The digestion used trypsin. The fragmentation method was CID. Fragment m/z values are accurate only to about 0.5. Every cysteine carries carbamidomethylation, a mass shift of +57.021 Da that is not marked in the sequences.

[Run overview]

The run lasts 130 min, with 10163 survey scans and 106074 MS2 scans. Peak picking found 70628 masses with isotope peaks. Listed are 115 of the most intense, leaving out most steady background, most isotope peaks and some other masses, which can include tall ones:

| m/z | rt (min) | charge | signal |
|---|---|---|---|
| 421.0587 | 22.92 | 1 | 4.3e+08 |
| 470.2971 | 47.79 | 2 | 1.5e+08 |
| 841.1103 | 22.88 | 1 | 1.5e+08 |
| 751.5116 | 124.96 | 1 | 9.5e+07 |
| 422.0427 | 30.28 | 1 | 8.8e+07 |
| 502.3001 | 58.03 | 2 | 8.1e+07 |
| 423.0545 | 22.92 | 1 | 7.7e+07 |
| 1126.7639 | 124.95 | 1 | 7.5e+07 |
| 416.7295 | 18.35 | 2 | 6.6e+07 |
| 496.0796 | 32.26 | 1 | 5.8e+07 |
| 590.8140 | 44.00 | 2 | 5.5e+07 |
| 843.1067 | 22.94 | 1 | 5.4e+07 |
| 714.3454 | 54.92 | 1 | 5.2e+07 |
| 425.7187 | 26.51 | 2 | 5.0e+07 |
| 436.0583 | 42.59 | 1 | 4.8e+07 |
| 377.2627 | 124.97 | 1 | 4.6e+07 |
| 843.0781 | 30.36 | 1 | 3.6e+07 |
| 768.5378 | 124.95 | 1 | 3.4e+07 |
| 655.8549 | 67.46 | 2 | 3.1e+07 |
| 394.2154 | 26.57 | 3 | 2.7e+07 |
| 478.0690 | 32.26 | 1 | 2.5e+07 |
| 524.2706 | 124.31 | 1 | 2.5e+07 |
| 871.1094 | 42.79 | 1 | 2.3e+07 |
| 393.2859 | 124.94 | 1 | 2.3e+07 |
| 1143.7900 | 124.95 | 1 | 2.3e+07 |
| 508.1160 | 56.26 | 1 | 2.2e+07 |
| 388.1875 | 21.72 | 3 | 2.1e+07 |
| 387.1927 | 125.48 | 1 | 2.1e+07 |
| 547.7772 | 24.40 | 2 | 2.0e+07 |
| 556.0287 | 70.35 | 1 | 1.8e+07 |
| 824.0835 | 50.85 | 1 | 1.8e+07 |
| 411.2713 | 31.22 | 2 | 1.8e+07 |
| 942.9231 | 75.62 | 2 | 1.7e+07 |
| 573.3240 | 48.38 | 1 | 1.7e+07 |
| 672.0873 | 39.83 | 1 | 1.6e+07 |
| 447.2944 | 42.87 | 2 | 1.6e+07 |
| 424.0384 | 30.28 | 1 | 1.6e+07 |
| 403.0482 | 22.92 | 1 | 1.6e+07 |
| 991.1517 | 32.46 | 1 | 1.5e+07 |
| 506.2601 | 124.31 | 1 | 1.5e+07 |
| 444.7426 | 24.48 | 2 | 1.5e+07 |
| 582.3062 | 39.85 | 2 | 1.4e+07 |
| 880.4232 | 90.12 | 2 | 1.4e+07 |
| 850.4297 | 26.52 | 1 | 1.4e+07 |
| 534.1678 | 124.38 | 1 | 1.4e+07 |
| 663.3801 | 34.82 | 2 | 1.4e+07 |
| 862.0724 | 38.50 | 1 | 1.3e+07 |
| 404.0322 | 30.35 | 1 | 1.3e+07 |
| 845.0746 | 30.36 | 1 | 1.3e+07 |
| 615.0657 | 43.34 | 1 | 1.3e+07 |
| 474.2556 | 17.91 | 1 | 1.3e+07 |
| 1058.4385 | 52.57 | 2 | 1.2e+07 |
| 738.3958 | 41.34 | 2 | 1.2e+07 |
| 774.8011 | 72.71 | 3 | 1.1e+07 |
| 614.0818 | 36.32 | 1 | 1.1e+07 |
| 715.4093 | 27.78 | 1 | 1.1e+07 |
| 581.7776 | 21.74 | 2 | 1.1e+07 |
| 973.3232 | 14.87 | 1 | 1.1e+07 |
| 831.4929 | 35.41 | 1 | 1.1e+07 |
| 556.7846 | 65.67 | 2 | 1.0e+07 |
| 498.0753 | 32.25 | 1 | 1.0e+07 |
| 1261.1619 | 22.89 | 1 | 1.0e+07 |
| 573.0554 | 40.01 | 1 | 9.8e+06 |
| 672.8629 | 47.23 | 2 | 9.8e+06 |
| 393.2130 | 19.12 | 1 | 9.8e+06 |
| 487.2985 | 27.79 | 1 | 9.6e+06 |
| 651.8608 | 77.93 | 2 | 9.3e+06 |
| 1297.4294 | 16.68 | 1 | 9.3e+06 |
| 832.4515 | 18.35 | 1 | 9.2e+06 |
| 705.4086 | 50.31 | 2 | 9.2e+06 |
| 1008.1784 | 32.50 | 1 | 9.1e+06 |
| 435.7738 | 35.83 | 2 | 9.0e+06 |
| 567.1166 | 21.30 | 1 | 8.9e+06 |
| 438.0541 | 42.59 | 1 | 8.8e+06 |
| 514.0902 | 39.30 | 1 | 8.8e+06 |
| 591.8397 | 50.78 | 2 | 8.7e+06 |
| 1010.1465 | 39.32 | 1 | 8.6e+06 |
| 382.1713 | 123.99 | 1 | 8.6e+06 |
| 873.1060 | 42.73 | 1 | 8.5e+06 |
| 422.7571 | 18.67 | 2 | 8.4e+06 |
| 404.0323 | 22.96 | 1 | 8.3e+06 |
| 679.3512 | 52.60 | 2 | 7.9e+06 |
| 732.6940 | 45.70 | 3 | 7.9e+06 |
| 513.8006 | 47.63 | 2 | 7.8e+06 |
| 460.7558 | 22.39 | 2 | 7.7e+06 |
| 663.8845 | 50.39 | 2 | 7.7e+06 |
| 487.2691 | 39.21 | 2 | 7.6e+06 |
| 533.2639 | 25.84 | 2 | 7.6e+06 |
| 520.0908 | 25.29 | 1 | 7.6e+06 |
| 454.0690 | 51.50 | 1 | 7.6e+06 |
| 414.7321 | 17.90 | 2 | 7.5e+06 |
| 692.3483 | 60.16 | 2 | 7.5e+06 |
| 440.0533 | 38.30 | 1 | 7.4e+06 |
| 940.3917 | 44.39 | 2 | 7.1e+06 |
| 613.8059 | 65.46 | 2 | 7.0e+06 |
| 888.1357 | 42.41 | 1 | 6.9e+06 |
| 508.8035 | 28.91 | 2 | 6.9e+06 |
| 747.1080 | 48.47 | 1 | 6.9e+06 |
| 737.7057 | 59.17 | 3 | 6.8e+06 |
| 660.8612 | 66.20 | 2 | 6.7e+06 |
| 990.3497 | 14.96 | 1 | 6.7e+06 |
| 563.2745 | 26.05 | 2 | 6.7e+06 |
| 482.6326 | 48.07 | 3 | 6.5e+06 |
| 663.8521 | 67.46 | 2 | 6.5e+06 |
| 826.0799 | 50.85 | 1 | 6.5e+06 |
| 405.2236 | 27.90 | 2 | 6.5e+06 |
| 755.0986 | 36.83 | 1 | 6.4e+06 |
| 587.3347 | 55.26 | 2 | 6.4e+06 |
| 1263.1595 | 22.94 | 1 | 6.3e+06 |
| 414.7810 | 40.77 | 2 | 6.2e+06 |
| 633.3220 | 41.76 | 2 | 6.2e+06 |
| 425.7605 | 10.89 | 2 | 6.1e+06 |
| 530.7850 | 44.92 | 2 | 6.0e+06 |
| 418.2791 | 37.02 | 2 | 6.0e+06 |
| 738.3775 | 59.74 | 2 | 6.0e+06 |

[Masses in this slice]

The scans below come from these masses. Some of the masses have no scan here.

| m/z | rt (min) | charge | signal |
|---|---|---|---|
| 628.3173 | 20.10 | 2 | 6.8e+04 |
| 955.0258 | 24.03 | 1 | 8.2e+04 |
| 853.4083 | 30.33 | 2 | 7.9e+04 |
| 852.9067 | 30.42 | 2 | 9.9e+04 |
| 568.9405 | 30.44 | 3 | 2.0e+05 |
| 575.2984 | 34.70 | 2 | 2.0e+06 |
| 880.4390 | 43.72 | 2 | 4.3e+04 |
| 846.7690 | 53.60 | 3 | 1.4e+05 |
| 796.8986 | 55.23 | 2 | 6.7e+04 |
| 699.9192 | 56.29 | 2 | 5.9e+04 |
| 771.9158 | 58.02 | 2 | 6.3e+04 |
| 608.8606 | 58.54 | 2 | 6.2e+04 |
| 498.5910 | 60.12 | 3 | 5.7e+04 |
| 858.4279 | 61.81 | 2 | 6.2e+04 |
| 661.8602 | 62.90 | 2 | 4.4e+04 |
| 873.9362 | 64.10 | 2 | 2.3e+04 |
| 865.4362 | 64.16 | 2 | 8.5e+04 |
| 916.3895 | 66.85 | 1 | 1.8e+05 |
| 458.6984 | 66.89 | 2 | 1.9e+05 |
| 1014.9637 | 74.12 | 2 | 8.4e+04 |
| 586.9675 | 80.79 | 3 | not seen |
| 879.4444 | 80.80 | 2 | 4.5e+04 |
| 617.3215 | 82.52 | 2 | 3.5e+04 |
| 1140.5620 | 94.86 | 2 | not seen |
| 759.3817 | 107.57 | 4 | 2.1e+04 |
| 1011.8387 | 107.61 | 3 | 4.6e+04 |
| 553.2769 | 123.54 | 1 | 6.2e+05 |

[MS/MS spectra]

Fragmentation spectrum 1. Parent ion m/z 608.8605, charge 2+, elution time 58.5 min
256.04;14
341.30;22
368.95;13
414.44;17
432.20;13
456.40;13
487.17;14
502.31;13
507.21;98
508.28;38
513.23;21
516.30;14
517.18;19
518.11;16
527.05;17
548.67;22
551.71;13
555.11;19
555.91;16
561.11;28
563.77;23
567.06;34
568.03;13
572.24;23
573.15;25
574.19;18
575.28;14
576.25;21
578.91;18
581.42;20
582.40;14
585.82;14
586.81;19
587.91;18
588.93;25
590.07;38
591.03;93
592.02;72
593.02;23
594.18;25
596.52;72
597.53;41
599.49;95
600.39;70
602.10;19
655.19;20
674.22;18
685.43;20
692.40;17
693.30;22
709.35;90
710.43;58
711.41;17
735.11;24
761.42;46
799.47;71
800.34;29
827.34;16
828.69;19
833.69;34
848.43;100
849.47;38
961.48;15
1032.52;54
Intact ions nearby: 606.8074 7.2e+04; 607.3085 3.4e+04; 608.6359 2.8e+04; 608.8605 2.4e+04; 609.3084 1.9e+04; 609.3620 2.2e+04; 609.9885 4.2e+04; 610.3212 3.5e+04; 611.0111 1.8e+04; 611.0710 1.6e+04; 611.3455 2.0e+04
Hits:
1. IAAISSLETLAK (99%)
Marked peaks:
| m/z | ion |
|---|---|
| 848.43 | y8 |
| 599.49 | prec-H2O++ |
| 1032.52 | y10 |
| 761.42 | y7 |
| 849.47 | y8 iso1 |
| 561.11 | y5 |
| 341.30 | a4 |
| 674.22 | y6 |
| 961.48 | y9 |
| 256.04 | b3 |
| 456.40 | b5 |
| 432.20 | y4 |

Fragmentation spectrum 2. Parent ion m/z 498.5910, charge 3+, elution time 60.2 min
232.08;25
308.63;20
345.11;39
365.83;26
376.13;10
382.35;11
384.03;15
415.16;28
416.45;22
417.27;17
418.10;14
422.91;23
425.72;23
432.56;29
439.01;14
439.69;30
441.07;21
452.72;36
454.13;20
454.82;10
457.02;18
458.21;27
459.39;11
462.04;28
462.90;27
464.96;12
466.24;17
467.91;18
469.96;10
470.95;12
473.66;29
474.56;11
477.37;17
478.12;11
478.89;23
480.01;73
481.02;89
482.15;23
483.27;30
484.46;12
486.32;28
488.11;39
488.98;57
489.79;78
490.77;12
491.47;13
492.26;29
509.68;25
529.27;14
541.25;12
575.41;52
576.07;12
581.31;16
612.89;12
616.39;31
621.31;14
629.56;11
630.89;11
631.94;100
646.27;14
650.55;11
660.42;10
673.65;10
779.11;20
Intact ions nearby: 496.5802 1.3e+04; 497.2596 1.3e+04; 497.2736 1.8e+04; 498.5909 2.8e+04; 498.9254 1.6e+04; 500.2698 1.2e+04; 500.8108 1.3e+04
Hits:
1. FTQAN[Deamidated]SEVSALLGR (85%)
2. FTQ[Deamidated]ANSEVSALLGR (10%)
Too few site-determining ions to place the modification firmly.
Marked peaks under the best match:
| m/z | ion |
|---|---|
| 631.94 | b12++ |
| 575.41 | b11++ |
| 345.11 | y3 |
| 616.39 | y6 |
| 483.27 | b9++ |
| 439.69 | b8++ |
| 458.21 | y4 |
| 232.08 | y2 |
| 422.91 | y8++ |
| 779.11 | b7 |
| 466.24 | y9++ |
| 529.27 | y5 |
| 459.39 | y4 iso1 |
| 660.42 | b13++ |

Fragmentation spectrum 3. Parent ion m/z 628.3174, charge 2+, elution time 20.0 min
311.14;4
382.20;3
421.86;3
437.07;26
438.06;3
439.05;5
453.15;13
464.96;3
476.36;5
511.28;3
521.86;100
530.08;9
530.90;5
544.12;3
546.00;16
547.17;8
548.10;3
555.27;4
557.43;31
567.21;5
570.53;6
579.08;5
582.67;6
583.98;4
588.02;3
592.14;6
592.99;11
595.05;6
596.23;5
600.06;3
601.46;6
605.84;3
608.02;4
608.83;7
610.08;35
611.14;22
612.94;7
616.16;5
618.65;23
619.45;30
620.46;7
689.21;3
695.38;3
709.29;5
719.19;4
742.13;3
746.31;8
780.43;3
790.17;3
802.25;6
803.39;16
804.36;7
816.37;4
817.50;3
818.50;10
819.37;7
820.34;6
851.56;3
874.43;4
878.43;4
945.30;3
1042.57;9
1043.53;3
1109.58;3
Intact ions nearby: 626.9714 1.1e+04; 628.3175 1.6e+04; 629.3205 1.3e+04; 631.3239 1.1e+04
Hits:
1. AAAPAAGGAAAAEEK (99%)
Marked peaks:
| m/z | ion |
|---|---|
| 521.86 | y12++ |
| 557.43 | y13++ |
| 619.45 | prec-H2O++ |
| 803.39 | y9 |
| 453.15 | b6 |
| 592.99 | y14++ |
| 530.08 | y5-NH3 |
| 1042.57 | y12 |
| 746.31 | y8 |
| 804.36 | y9 iso1 |
| 709.29 | b10 |
| 476.36 | y4 |
| 567.21 | b8 |
| 311.14 | b4 |
| 874.43 | y10 |
| 689.21 | y7 |
| 382.20 | b5 |
| 851.56 | b12 |
| 780.43 | b11 |
| 1043.53 | y12 iso1 |
| 1109.58 | b14 |
| 945.30 | y11 |

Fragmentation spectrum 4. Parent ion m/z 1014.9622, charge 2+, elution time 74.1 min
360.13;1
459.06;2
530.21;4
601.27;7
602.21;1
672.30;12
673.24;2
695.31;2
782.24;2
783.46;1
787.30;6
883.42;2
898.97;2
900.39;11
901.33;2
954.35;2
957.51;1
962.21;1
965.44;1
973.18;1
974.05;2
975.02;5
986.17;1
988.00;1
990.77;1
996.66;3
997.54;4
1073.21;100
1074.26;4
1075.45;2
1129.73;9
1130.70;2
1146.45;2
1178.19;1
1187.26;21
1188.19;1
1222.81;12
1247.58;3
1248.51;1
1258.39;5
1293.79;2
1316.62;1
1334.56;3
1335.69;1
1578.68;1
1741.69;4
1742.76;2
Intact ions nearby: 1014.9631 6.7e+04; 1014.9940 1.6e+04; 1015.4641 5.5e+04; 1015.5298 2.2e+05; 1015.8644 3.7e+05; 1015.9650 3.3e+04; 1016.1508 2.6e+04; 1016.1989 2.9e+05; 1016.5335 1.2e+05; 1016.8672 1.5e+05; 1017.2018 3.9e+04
Hits:
1. DVPSSTGTCGLATSPFYPTA (90%)
Marked peaks:
| m/z | ion |
|---|---|
| 1741.69 | b17 |
| 1334.56 | b14 |
| 1247.58 | b13 |
| 954.35 | y9 |
| 695.31 | y6 |
| 1742.76 | b17 iso1 |
| 883.42 | y8 |
| 782.24 | y7 |
| 1146.45 | b12 |
| 1248.51 | b13 iso1 |
| 1335.69 | b14 iso1 |
| 1578.68 | b16 |

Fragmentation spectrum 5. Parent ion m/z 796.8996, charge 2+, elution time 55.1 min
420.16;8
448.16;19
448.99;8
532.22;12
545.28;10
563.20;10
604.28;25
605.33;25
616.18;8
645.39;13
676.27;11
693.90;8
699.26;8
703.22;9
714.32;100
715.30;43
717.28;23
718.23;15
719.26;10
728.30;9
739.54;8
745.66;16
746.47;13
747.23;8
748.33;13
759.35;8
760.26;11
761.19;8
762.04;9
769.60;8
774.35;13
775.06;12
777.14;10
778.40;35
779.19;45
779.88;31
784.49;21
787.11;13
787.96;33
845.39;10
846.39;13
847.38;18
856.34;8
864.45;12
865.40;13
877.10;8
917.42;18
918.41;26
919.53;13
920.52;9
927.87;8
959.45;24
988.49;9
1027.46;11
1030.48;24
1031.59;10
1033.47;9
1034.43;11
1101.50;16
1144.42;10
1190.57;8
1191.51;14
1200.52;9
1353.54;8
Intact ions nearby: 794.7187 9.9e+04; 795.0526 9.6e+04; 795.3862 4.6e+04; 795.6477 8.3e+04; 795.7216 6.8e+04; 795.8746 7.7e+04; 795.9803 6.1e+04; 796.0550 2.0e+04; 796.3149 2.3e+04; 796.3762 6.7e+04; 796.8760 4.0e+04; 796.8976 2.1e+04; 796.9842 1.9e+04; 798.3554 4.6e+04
Hits:
1. SYAAVAANAEIEDLR (99%)
Marked peaks:
| m/z | ion |
|---|---|
| 787.96 | prec-H2O++ |
| 959.45 | y8 |
| 1030.48 | y9 |
| 1101.50 | y10 |
| 645.39 | y5 |
| 774.35 | y6 |
| 748.33 | b8 |
| 532.22 | y4 |
| 845.39 | y7 |
| 1031.59 | y9 iso1 |
| 563.20 | b6 |
| 545.28 | b6-H2O |
| 1200.52 | y11 |
| 1190.57 | b12 |

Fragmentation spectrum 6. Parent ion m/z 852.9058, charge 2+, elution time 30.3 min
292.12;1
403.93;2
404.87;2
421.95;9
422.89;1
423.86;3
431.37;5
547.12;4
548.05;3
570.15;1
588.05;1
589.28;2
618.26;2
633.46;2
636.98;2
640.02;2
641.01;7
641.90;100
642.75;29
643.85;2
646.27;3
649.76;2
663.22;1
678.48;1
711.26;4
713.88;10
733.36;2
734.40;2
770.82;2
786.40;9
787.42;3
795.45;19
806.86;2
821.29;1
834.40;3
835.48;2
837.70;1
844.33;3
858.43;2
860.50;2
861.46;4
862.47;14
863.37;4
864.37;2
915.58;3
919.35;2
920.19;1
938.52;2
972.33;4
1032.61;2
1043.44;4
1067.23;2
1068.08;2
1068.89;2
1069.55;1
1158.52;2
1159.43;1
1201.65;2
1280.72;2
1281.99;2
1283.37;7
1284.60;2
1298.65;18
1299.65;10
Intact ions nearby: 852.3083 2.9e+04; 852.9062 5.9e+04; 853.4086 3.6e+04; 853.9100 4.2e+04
Hits:
1. DYKPSAADAPAAPSESK (99%)
Marked peaks:
| m/z | ion |
|---|---|
| 795.45 | y16++ |
| 1298.65 | y14 |
| 1299.65 | y14 iso1 |
| 713.88 | y15++ |
| 786.40 | y8 |
| 972.33 | y10 |
| 547.12 | y5 |
| 1043.44 | y11 |
| 787.42 | y8 iso1 |
| 1158.52 | b12 |
| 1280.72 | y14-H2O |
| 618.26 | y6 |
| 649.76 | y14++ |
| 1159.43 | b12 iso1 |

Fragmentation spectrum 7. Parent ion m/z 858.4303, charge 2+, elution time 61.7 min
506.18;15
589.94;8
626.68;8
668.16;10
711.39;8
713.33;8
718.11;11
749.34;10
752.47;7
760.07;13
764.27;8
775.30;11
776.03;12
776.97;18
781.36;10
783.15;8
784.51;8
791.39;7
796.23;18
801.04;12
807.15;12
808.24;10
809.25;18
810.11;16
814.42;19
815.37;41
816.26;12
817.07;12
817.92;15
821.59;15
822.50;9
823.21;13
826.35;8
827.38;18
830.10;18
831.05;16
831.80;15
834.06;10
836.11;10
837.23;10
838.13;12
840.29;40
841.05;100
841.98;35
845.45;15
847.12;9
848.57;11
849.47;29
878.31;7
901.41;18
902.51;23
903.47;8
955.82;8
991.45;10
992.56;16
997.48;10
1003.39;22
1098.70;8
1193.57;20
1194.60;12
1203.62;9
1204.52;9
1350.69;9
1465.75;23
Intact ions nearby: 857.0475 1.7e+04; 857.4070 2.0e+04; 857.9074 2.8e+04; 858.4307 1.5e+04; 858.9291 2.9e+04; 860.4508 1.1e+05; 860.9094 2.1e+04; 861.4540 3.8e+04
Hits:
1. HIDFSLTSPFGGGPAGR (90%)
Marked peaks:
| m/z | ion |
|---|---|
| 815.37 | y9 |
| 849.47 | prec-H2O++ |
| 902.51 | y10 |
| 1465.75 | y15 |
| 1003.39 | y11 |
| 814.42 | b7 |
| 901.41 | b8 |
| 816.26 | y9 iso1 |
| 1350.69 | y14 |
| 1203.62 | y13 |
| 903.47 | y10 iso1 |
| 713.33 | b6 |

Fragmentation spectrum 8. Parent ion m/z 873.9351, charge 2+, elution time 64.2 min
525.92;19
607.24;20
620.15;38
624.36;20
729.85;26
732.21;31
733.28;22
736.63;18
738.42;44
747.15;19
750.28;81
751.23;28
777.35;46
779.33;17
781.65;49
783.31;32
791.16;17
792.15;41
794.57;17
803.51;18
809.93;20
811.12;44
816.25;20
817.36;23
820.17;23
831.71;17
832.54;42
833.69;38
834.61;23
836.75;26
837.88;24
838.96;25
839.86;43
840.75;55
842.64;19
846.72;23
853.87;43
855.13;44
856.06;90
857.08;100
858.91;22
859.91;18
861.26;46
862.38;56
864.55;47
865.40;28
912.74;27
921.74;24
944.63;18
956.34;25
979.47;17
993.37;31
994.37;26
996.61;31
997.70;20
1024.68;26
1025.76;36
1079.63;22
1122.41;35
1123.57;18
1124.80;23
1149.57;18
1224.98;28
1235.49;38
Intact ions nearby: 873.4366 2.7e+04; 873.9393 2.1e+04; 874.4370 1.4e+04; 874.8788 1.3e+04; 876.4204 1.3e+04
Hits:
1. ALVNLLEDQPTEEM[Oxidation]K via the M+1 peak (99%)
Marked peaks:
| m/z | ion |
|---|---|
| 750.28 | y6 |
| 864.55 | prec-H2O++ |
| 1235.49 | y10 |
| 1122.41 | y9 |
| 996.61 | b9 |
| 993.37 | y8 |
| 751.23 | y6 iso1 |
| 624.36 | b6 |
| 997.70 | b9 iso1 |
| 1123.57 | y9 iso1 |
| 979.47 | b9-NH3 |

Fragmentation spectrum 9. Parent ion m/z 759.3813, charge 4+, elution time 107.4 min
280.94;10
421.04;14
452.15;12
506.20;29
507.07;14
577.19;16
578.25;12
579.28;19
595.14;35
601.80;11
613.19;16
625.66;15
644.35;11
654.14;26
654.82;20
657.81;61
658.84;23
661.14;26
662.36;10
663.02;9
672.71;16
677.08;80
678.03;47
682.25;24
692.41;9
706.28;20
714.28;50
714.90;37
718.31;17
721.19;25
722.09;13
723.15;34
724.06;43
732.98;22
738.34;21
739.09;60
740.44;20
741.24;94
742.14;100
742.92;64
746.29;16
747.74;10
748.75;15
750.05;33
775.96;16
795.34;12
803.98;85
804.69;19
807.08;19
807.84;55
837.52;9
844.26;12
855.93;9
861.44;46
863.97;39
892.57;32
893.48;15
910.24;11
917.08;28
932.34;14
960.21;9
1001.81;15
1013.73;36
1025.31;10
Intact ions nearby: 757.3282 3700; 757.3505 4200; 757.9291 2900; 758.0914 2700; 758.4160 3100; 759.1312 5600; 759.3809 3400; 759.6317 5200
Hits:
1. FVDDPQTEGIVLIGEIGGTAEEDAAAFIR via the M+1 peak (90%)
Marked peaks:
| m/z | ion |
|---|---|
| 803.98 | y16++ |
| 807.84 | b15++ |
| 863.97 | b16++ |
| 892.57 | y8 or b17++ |
| 506.20 | y4 |
| 917.08 | y18++ |
| 577.19 | y5 |
| 932.34 | b8 |

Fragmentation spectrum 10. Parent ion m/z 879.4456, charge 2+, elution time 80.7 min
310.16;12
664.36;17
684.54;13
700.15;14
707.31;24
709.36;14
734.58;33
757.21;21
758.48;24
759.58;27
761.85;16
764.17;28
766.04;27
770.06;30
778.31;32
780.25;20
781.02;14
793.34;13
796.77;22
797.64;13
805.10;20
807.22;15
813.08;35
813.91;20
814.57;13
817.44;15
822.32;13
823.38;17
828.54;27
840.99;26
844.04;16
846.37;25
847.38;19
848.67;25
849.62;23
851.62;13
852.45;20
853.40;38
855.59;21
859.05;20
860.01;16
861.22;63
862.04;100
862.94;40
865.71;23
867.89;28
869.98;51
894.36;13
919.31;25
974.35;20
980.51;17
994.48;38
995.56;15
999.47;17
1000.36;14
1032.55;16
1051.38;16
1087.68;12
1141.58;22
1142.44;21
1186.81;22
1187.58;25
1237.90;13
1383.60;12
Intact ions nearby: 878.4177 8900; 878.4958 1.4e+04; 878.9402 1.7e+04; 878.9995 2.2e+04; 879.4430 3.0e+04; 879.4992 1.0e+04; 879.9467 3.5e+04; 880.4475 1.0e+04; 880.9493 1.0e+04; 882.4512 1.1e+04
Hits:
1. GIGFELFTDAGQYAIR (90%)
Marked peaks:
| m/z | ion |
|---|---|
| 869.98 | prec-H2O++ |
| 994.48 | y9 |
| 778.31 | y7 |
| 764.17 | b7 |
| 766.04 | y13++ |
| 707.31 | y6 |
| 1141.58 | y10 |
| 980.51 | b9 |
| 1051.38 | b10 |
| 995.56 | y9 iso1 |
| 1383.60 | y12 |

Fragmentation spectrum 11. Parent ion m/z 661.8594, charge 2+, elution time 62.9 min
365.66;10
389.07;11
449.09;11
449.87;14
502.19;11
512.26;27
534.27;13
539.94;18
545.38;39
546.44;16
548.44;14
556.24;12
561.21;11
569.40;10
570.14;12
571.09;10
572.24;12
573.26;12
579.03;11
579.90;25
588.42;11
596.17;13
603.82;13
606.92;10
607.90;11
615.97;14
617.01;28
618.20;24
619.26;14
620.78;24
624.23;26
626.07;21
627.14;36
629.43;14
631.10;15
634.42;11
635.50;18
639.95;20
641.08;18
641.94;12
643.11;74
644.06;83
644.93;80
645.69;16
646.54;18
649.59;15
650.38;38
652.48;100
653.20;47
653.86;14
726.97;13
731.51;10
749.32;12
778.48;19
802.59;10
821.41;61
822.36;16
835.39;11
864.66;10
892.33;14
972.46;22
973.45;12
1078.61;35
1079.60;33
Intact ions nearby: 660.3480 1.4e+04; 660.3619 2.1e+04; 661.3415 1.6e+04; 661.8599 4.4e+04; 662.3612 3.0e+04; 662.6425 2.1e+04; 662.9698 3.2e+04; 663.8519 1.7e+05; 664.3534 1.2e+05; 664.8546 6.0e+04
Hits:
1. MISGIYLGEIAR (95%)
Marked peaks:
| m/z | ion |
|---|---|
| 652.48 | prec-H2O++ |
| 821.41 | y7 |
| 545.38 | y5 |
| 1078.61 | y10 |
| 778.48 | b7 |
| 539.94 | y10++ |
| 822.36 | y7 iso1 |
| 546.44 | y5 iso1 |
| 502.19 | b5 |
| 835.39 | b8 |
| 389.07 | b4 |

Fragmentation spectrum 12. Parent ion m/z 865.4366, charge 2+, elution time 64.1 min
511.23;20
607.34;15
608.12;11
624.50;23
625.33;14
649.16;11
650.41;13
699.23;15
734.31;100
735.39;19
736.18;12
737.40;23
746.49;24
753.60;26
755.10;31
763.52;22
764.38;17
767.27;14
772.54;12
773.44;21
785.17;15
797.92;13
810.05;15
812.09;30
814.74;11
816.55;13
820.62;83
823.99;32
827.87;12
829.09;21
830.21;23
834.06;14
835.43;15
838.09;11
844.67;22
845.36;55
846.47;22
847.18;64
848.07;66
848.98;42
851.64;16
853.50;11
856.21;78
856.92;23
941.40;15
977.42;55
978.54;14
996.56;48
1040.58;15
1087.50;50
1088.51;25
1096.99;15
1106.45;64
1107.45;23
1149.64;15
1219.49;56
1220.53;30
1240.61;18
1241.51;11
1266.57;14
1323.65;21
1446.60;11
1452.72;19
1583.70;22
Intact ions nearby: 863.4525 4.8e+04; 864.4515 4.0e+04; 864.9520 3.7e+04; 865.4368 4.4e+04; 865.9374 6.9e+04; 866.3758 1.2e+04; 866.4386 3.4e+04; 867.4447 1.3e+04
Hits:
1. ALVNLLEDQPTEEMK (99%)
Marked peaks:
| m/z | ion |
|---|---|
| 734.31 | y6 |
| 856.21 | prec-H2O++ |
| 1106.45 | y9 |
| 1219.49 | y10 |
| 977.42 | y8 |
| 845.36 | y7-NH3 |
| 996.56 | b9 |
| 1220.53 | y10 iso1 |
| 830.21 | y14++ |
| 1107.45 | y9 iso1 |
| 624.50 | b6 |
| 846.47 | y7-NH3 iso1 |
| 1583.70 | b14 |
| 773.44 | y13++ |
| 1323.65 | b12 |
| 511.23 | b5 |
| 1452.72 | b13 |
| 607.34 | b6-NH3 |
| 1446.60 | y12 |

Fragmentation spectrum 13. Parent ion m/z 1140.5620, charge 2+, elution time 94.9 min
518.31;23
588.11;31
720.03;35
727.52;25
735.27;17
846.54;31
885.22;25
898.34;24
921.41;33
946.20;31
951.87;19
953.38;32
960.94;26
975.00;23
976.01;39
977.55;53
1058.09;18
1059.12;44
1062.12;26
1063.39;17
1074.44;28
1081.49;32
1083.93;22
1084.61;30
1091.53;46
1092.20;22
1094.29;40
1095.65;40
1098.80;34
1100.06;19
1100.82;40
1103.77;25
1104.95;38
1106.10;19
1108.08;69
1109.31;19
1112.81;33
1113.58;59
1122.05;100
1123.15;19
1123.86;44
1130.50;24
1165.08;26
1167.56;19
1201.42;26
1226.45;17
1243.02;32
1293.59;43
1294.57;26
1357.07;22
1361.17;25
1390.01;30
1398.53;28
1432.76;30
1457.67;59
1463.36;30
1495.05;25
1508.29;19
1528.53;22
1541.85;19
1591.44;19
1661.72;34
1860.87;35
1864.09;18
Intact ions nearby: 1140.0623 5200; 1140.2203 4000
Hits:
1. VLGFTTPDEVDAWLFANPMR via the M+1 peak (35%)
2. PWDSPVLENASYADVVKSM[Oxidation]R (10%)
3. anything else (55%)
More than one peptide fits the precursor and some of the fragments.
Marked peaks under the best match:
| m/z | ion |
|---|---|
| 588.11 | y5 |
| 518.31 | b5 |
| 735.27 | y6 |

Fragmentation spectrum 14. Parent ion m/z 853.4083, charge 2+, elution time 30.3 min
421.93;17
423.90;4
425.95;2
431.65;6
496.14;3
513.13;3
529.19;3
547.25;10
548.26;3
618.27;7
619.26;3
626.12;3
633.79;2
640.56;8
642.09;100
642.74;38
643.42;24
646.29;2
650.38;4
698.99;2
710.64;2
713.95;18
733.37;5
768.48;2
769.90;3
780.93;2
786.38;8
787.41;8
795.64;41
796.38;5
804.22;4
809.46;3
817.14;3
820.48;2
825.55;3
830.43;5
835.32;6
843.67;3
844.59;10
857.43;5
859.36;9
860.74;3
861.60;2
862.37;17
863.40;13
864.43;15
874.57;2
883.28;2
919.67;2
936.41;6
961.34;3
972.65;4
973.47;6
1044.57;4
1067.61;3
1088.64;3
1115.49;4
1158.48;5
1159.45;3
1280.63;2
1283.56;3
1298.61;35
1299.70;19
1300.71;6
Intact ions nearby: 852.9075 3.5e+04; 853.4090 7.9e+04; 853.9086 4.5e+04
Hits:
1. DYKPSAADAPAAPSESK via the M+1 peak (99%)
Marked peaks:
| m/z | ion |
|---|---|
| 795.64 | y16++ |
| 1298.61 | y14 |
| 1299.70 | y14 iso1 |
| 713.95 | y15++ |
| 547.25 | y5 |
| 786.38 | y8 |
| 618.27 | y6 |
| 857.43 | y9 |
| 1158.48 | b12 |
| 830.43 | b8-H2O |
| 733.37 | b7 |
| 529.19 | y5-H2O |
| 548.26 | y5 iso1 |
| 1159.45 | b12 iso1 |
| 619.26 | y6 iso1 |
| 1280.63 | y14-H2O |

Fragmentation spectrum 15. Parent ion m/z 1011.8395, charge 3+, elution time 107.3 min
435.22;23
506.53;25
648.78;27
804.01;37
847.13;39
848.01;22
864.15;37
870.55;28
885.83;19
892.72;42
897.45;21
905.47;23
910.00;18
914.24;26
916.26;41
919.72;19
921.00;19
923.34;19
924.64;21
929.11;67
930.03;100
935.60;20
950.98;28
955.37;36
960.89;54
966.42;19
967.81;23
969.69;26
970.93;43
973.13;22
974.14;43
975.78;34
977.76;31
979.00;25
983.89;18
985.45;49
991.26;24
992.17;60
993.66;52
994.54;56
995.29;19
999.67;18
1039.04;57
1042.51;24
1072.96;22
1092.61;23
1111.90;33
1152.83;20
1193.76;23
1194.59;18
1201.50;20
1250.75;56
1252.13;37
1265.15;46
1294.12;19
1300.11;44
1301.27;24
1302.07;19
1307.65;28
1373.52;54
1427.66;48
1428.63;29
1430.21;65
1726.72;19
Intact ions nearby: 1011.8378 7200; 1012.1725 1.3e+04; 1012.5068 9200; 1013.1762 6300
Hits:
1. FVDDPQTEGIVLIGEIGGTAEEDAAAFIR (90%)
Marked peaks:
| m/z | ion |
|---|---|
| 1430.21 | b28++ |
| 1250.75 | y12 |
| 1427.66 | b13 |
| 1300.11 | b26++ |
| 892.72 | y8 or b17++ |
| 804.01 | y16++ |
| 864.15 | b16++ |
| 1428.63 | b13 iso1 |
| 1307.65 | y13 |
| 506.53 | y4 |
| 1193.76 | y11 or b23++ |
| 435.22 | y3 |
| 1092.61 | y10 |
| 1201.50 | b11 |
| 921.00 | b18++ |
| 966.42 | y19++ |

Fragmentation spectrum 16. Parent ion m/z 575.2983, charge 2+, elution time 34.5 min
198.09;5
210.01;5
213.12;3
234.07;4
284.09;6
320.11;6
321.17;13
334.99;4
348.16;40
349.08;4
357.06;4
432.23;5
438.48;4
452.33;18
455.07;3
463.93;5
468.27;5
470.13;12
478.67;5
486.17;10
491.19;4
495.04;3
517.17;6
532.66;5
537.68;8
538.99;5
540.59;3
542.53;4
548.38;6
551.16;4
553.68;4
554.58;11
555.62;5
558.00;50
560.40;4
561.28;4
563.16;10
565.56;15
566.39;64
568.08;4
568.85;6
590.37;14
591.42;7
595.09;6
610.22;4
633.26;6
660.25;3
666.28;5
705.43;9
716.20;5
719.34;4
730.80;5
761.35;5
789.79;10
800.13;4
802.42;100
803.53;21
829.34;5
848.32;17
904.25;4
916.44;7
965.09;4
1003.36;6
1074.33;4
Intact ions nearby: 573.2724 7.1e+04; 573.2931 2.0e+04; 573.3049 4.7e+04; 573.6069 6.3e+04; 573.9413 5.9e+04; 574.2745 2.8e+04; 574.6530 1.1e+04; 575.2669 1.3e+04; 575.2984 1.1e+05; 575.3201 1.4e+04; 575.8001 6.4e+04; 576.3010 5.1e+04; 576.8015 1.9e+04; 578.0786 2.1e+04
Hits:
1. [Gln->pyro-Glu]-QVHPDVGISSK (99%)
Marked peaks:
| m/z | ion |
|---|---|
| 802.42 | y8 |
| 566.39 | prec-H2O++ |
| 348.16 | b3 |
| 803.53 | y8 iso1 |
| 590.37 | y6 |
| 321.17 | y3 |
| 470.13 | y9++ |
| 705.43 | y7 |
| 916.44 | b9 |
| 591.42 | y6 iso1 |
| 320.11 | a3 |
| 829.34 | b8 |
| 491.19 | y5 |
| 234.07 | y2 |

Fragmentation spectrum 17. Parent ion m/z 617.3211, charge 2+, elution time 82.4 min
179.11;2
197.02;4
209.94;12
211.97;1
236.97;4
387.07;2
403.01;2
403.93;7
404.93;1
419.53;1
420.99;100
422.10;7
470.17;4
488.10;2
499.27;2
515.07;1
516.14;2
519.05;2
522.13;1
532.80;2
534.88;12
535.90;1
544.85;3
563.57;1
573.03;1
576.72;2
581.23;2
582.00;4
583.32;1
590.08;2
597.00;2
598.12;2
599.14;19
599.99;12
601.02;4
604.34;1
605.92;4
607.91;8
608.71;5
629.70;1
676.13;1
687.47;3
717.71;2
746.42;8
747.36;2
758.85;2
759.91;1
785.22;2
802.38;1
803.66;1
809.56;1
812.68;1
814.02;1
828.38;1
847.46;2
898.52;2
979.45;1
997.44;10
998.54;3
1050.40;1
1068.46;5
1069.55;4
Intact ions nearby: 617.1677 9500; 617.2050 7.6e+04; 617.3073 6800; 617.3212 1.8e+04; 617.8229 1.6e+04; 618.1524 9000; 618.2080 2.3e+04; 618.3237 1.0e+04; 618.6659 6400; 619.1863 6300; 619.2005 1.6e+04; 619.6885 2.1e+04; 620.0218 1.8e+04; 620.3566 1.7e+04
Hits:
1. DVATTPAELVAF (90%)
Marked peaks:
| m/z | ion |
|---|---|
| 997.44 | b10 |
| 746.42 | y7 |
| 1068.46 | b11 |
| 236.97 | y2 |
| 1069.55 | b11 iso1 |
| 197.02 | b2-H2O |
| 470.17 | b5-H2O |
| 998.54 | b10 iso1 |
| 847.46 | y8 |
| 387.07 | b4 |
| 785.22 | b8 |
| 747.36 | y7 iso1 |

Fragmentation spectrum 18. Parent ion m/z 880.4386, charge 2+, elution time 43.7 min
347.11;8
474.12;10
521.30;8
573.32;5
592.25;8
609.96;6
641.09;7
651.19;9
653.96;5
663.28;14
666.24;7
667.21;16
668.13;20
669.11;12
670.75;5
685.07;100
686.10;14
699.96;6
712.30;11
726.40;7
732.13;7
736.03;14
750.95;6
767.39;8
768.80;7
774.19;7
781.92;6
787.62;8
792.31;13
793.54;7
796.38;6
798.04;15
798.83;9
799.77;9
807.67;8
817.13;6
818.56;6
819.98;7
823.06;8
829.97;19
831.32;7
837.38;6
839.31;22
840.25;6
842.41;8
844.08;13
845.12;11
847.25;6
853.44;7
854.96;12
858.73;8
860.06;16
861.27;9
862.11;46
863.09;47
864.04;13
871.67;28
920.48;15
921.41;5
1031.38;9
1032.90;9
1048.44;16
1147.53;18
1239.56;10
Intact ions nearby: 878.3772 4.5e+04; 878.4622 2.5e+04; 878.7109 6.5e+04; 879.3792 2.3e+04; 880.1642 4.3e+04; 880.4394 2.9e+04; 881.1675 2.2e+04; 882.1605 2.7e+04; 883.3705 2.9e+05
Hits:
1. LLEEQVQQEAASSAEK (99%)
Marked peaks:
| m/z | ion |
|---|---|
| 871.67 | prec-H2O++ |
| 1147.53 | y11 |
| 1048.44 | y10 |
| 920.48 | y9 |
| 663.28 | y7 |
| 792.31 | y8 |
| 712.30 | b6 |
| 1239.56 | b11 |
| 1031.38 | y10-NH3 |
| 592.25 | y6 |
| 521.30 | y5 |
| 767.39 | y14++ |
| 347.11 | y3 |
| 921.41 | y9 iso1 |

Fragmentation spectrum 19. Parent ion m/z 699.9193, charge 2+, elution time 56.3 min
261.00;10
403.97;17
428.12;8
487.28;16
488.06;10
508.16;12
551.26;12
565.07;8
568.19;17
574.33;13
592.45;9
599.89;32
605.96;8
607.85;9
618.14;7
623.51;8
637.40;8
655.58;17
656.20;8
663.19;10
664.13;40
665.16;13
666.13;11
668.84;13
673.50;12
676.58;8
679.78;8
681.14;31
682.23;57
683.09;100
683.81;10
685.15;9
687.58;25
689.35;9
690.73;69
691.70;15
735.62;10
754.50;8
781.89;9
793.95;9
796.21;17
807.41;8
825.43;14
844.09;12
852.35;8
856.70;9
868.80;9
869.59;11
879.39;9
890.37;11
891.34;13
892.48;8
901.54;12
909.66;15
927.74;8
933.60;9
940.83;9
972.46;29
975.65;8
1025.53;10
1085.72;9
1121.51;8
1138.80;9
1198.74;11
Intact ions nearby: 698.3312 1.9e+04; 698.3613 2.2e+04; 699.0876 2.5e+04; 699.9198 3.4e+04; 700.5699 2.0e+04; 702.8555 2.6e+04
Hits:
1. TVLIANNVSLLNK (99%)
Marked peaks:
| m/z | ion |
|---|---|
| 690.73 | prec-H2O++ |
| 599.89 | y11++ |
| 972.46 | y9 |
| 487.28 | y4 |
| 825.43 | b8 |
| 574.33 | y5 |
| 673.50 | y6 |
| 901.54 | y8 |
| 1198.74 | y11 |
| 261.00 | y2 |
| 1025.53 | b10 |
| 1138.80 | b11 |
| 1085.72 | y10 |
| 807.41 | b8-H2O |

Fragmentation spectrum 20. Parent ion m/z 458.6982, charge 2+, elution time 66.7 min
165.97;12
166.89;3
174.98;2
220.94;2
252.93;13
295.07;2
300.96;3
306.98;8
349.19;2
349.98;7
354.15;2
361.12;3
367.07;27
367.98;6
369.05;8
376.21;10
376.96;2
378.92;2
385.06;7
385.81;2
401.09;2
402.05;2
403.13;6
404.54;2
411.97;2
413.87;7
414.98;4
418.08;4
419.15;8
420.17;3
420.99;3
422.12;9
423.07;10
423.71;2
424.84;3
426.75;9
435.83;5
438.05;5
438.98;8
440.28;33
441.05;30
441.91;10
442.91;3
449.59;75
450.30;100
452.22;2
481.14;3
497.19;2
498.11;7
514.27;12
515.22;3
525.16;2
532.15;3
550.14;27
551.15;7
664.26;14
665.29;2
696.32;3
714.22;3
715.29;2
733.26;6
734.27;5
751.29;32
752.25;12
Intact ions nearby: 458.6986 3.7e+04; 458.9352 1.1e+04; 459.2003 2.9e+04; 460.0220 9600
Hits:
1. AMSIM[Oxidation]NSF (85%)
2. AM[Oxidation]SIMNSF (15%)
Too few site-determining ions to place the modification firmly.
Marked peaks under the best match:
| m/z | ion |
|---|---|
| 449.59 | prec-H2O++ |
| 751.29 | b7 |
| 550.14 | b5 |
| 367.07 | y3 |
| 664.26 | b6 |
| 252.93 | y2 |
| 514.27 | y4 |
| 165.97 | y1 |
| 752.25 | b7 iso1 |
| 385.06 | b4-H2O |
| 551.15 | b5 iso1 |
| 403.13 | b4 |
| 733.26 | b7-H2O |
| 367.98 | y3 iso1 |
| 532.15 | b5-H2O |
| 696.32 | y6-H2O |
| 714.22 | y6 |
| 515.22 | y4 iso1 |
| 665.29 | b6 iso1 |
| 174.98 | a2 |

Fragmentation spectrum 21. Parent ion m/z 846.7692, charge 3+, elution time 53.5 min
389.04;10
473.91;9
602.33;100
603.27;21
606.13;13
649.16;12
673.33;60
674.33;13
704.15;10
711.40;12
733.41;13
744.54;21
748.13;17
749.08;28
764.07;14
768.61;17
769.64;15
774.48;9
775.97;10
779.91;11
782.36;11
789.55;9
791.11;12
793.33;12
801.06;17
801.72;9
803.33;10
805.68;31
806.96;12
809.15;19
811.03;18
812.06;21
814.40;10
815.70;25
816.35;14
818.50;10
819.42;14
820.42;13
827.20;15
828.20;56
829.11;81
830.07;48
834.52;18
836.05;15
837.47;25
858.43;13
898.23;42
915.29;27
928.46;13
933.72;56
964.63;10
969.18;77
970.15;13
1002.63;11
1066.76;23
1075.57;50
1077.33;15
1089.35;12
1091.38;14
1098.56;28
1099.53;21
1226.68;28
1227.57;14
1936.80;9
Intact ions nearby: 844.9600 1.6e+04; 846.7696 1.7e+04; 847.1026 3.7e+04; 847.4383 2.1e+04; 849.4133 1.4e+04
Hits:
1. FAAVPSGGGAIAVGAPAAASGGGAAPAAESK (90%)
Marked peaks:
| m/z | ion |
|---|---|
| 602.33 | y6 |
| 969.18 | b25++ |
| 673.33 | y7 |
| 933.72 | b24++ |
| 1075.57 | y27++ |
| 898.23 | y22++ or b23++ |
| 805.68 | y20++ |
| 1226.68 | b15 |
| 1098.56 | b13 |
| 915.29 | y11 |
| 1066.76 | y27-H2O++ |
| 1099.53 | b13 iso1 |
| 744.54 | y8 or b9 |
| 603.27 | y6 iso1 |
| 1227.57 | b15 iso1 |
| 674.33 | y7 iso1 |
| 928.46 | b11 |
| 858.43 | y10 |
| 733.41 | b18++ |
| 1002.63 | y12 |
| 389.04 | b4 |

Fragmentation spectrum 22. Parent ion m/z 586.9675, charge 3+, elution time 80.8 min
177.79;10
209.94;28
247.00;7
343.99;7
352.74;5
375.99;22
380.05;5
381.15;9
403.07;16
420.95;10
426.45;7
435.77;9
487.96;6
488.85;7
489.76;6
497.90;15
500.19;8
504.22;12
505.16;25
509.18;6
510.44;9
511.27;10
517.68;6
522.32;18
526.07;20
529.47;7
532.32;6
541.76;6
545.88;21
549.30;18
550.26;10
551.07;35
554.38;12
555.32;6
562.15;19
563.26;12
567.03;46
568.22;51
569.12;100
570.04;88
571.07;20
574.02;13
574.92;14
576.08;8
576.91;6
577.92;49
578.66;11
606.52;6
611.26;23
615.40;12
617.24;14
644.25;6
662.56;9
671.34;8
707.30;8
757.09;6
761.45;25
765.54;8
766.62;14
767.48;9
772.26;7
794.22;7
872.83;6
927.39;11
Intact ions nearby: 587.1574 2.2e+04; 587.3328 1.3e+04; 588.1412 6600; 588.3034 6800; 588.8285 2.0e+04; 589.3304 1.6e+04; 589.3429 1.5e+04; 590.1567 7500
Hits:
1. GIGFELFTDAGQYAIR via the M+1 peak (75%)
2. anything else (25%)
Marked peaks:
| m/z | ion |
|---|---|
| 761.45 | y7-NH3 |
| 505.16 | y4-NH3 |
| 545.88 | b11-H2O++ |
| 522.32 | y4 |
| 497.90 | y9++ |
| 617.24 | b6 |
| 504.22 | b5 |
| 707.30 | y6 |

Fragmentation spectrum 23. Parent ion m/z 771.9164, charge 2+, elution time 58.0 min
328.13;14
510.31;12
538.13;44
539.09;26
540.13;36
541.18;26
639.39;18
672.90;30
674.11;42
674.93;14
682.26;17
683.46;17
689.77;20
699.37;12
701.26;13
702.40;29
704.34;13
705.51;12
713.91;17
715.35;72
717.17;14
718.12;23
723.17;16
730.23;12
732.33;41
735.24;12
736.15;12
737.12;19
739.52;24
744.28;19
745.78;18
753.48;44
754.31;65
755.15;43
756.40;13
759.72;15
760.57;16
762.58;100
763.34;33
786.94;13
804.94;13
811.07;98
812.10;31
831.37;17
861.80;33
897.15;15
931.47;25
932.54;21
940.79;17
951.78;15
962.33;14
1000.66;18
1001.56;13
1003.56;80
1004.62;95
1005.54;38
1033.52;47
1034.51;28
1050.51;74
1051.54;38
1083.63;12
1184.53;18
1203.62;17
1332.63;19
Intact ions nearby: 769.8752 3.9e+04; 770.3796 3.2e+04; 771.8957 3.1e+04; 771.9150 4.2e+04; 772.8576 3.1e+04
Hits:
1. LPEGITTEEVDIVK (99%)
Marked peaks:
| m/z | ion |
|---|---|
| 762.58 | prec-H2O++ |
| 715.35 | y13++ |
| 1033.52 | y9 |
| 702.40 | y6 |
| 1034.51 | y9 iso1 |
| 1332.63 | y12 |
| 1184.53 | b11 |
| 1203.62 | y11 |
| 831.37 | y7 |
| 510.31 | b5 |

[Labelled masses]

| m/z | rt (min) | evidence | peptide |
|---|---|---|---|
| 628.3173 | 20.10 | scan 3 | AAAPAAGGAAAAEEK |
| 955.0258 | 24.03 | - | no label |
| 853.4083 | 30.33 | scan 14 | DYKPSAADAPAAPSESK via the M+1 peak |
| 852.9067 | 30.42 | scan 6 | DYKPSAADAPAAPSESK |
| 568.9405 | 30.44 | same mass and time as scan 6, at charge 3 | DYKPSAADAPAAPSESK |
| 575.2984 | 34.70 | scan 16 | [Gln->pyro-Glu]-QVHPDVGISSK |
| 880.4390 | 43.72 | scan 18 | LLEEQVQQEAASSAEK |
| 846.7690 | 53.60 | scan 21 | FAAVPSGGGAIAVGAPAAASGGGAAPAAESK |
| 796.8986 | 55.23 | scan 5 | SYAAVAANAEIEDLR |
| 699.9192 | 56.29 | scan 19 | TVLIANNVSLLNK |
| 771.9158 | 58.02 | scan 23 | LPEGITTEEVDIVK |
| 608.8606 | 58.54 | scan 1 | IAAISSLETLAK |
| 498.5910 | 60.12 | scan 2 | FTQAN[Deamidated]SEVSALLGR (site uncertain) |
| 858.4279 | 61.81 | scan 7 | HIDFSLTSPFGGGPAGR |
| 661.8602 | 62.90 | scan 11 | MISGIYLGEIAR |
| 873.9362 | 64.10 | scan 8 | ALVNLLEDQPTEEM[Oxidation]K via the M+1 peak |
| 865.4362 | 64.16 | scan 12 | ALVNLLEDQPTEEMK |
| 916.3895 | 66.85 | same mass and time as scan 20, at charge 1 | AMSIM[Oxidation]NSF (site uncertain) |
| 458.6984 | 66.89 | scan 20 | AMSIM[Oxidation]NSF (site uncertain) |
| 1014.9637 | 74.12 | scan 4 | DVPSSTGTCGLATSPFYPTA |
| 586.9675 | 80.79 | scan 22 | GIGFELFTDAGQYAIR via the M+1 peak (uncertain) |
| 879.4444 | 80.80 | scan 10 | GIGFELFTDAGQYAIR |
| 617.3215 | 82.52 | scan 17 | DVATTPAELVAF |
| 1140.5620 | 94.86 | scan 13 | VLGFTTPDEVDAWLFANPMR via the M+1 peak (only a guess) |
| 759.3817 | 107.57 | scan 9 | FVDDPQTEGIVLIGEIGGTAEEDAAAFIR via the M+1 peak |
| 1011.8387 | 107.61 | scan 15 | FVDDPQTEGIVLIGEIGGTAEEDAAAFIR |
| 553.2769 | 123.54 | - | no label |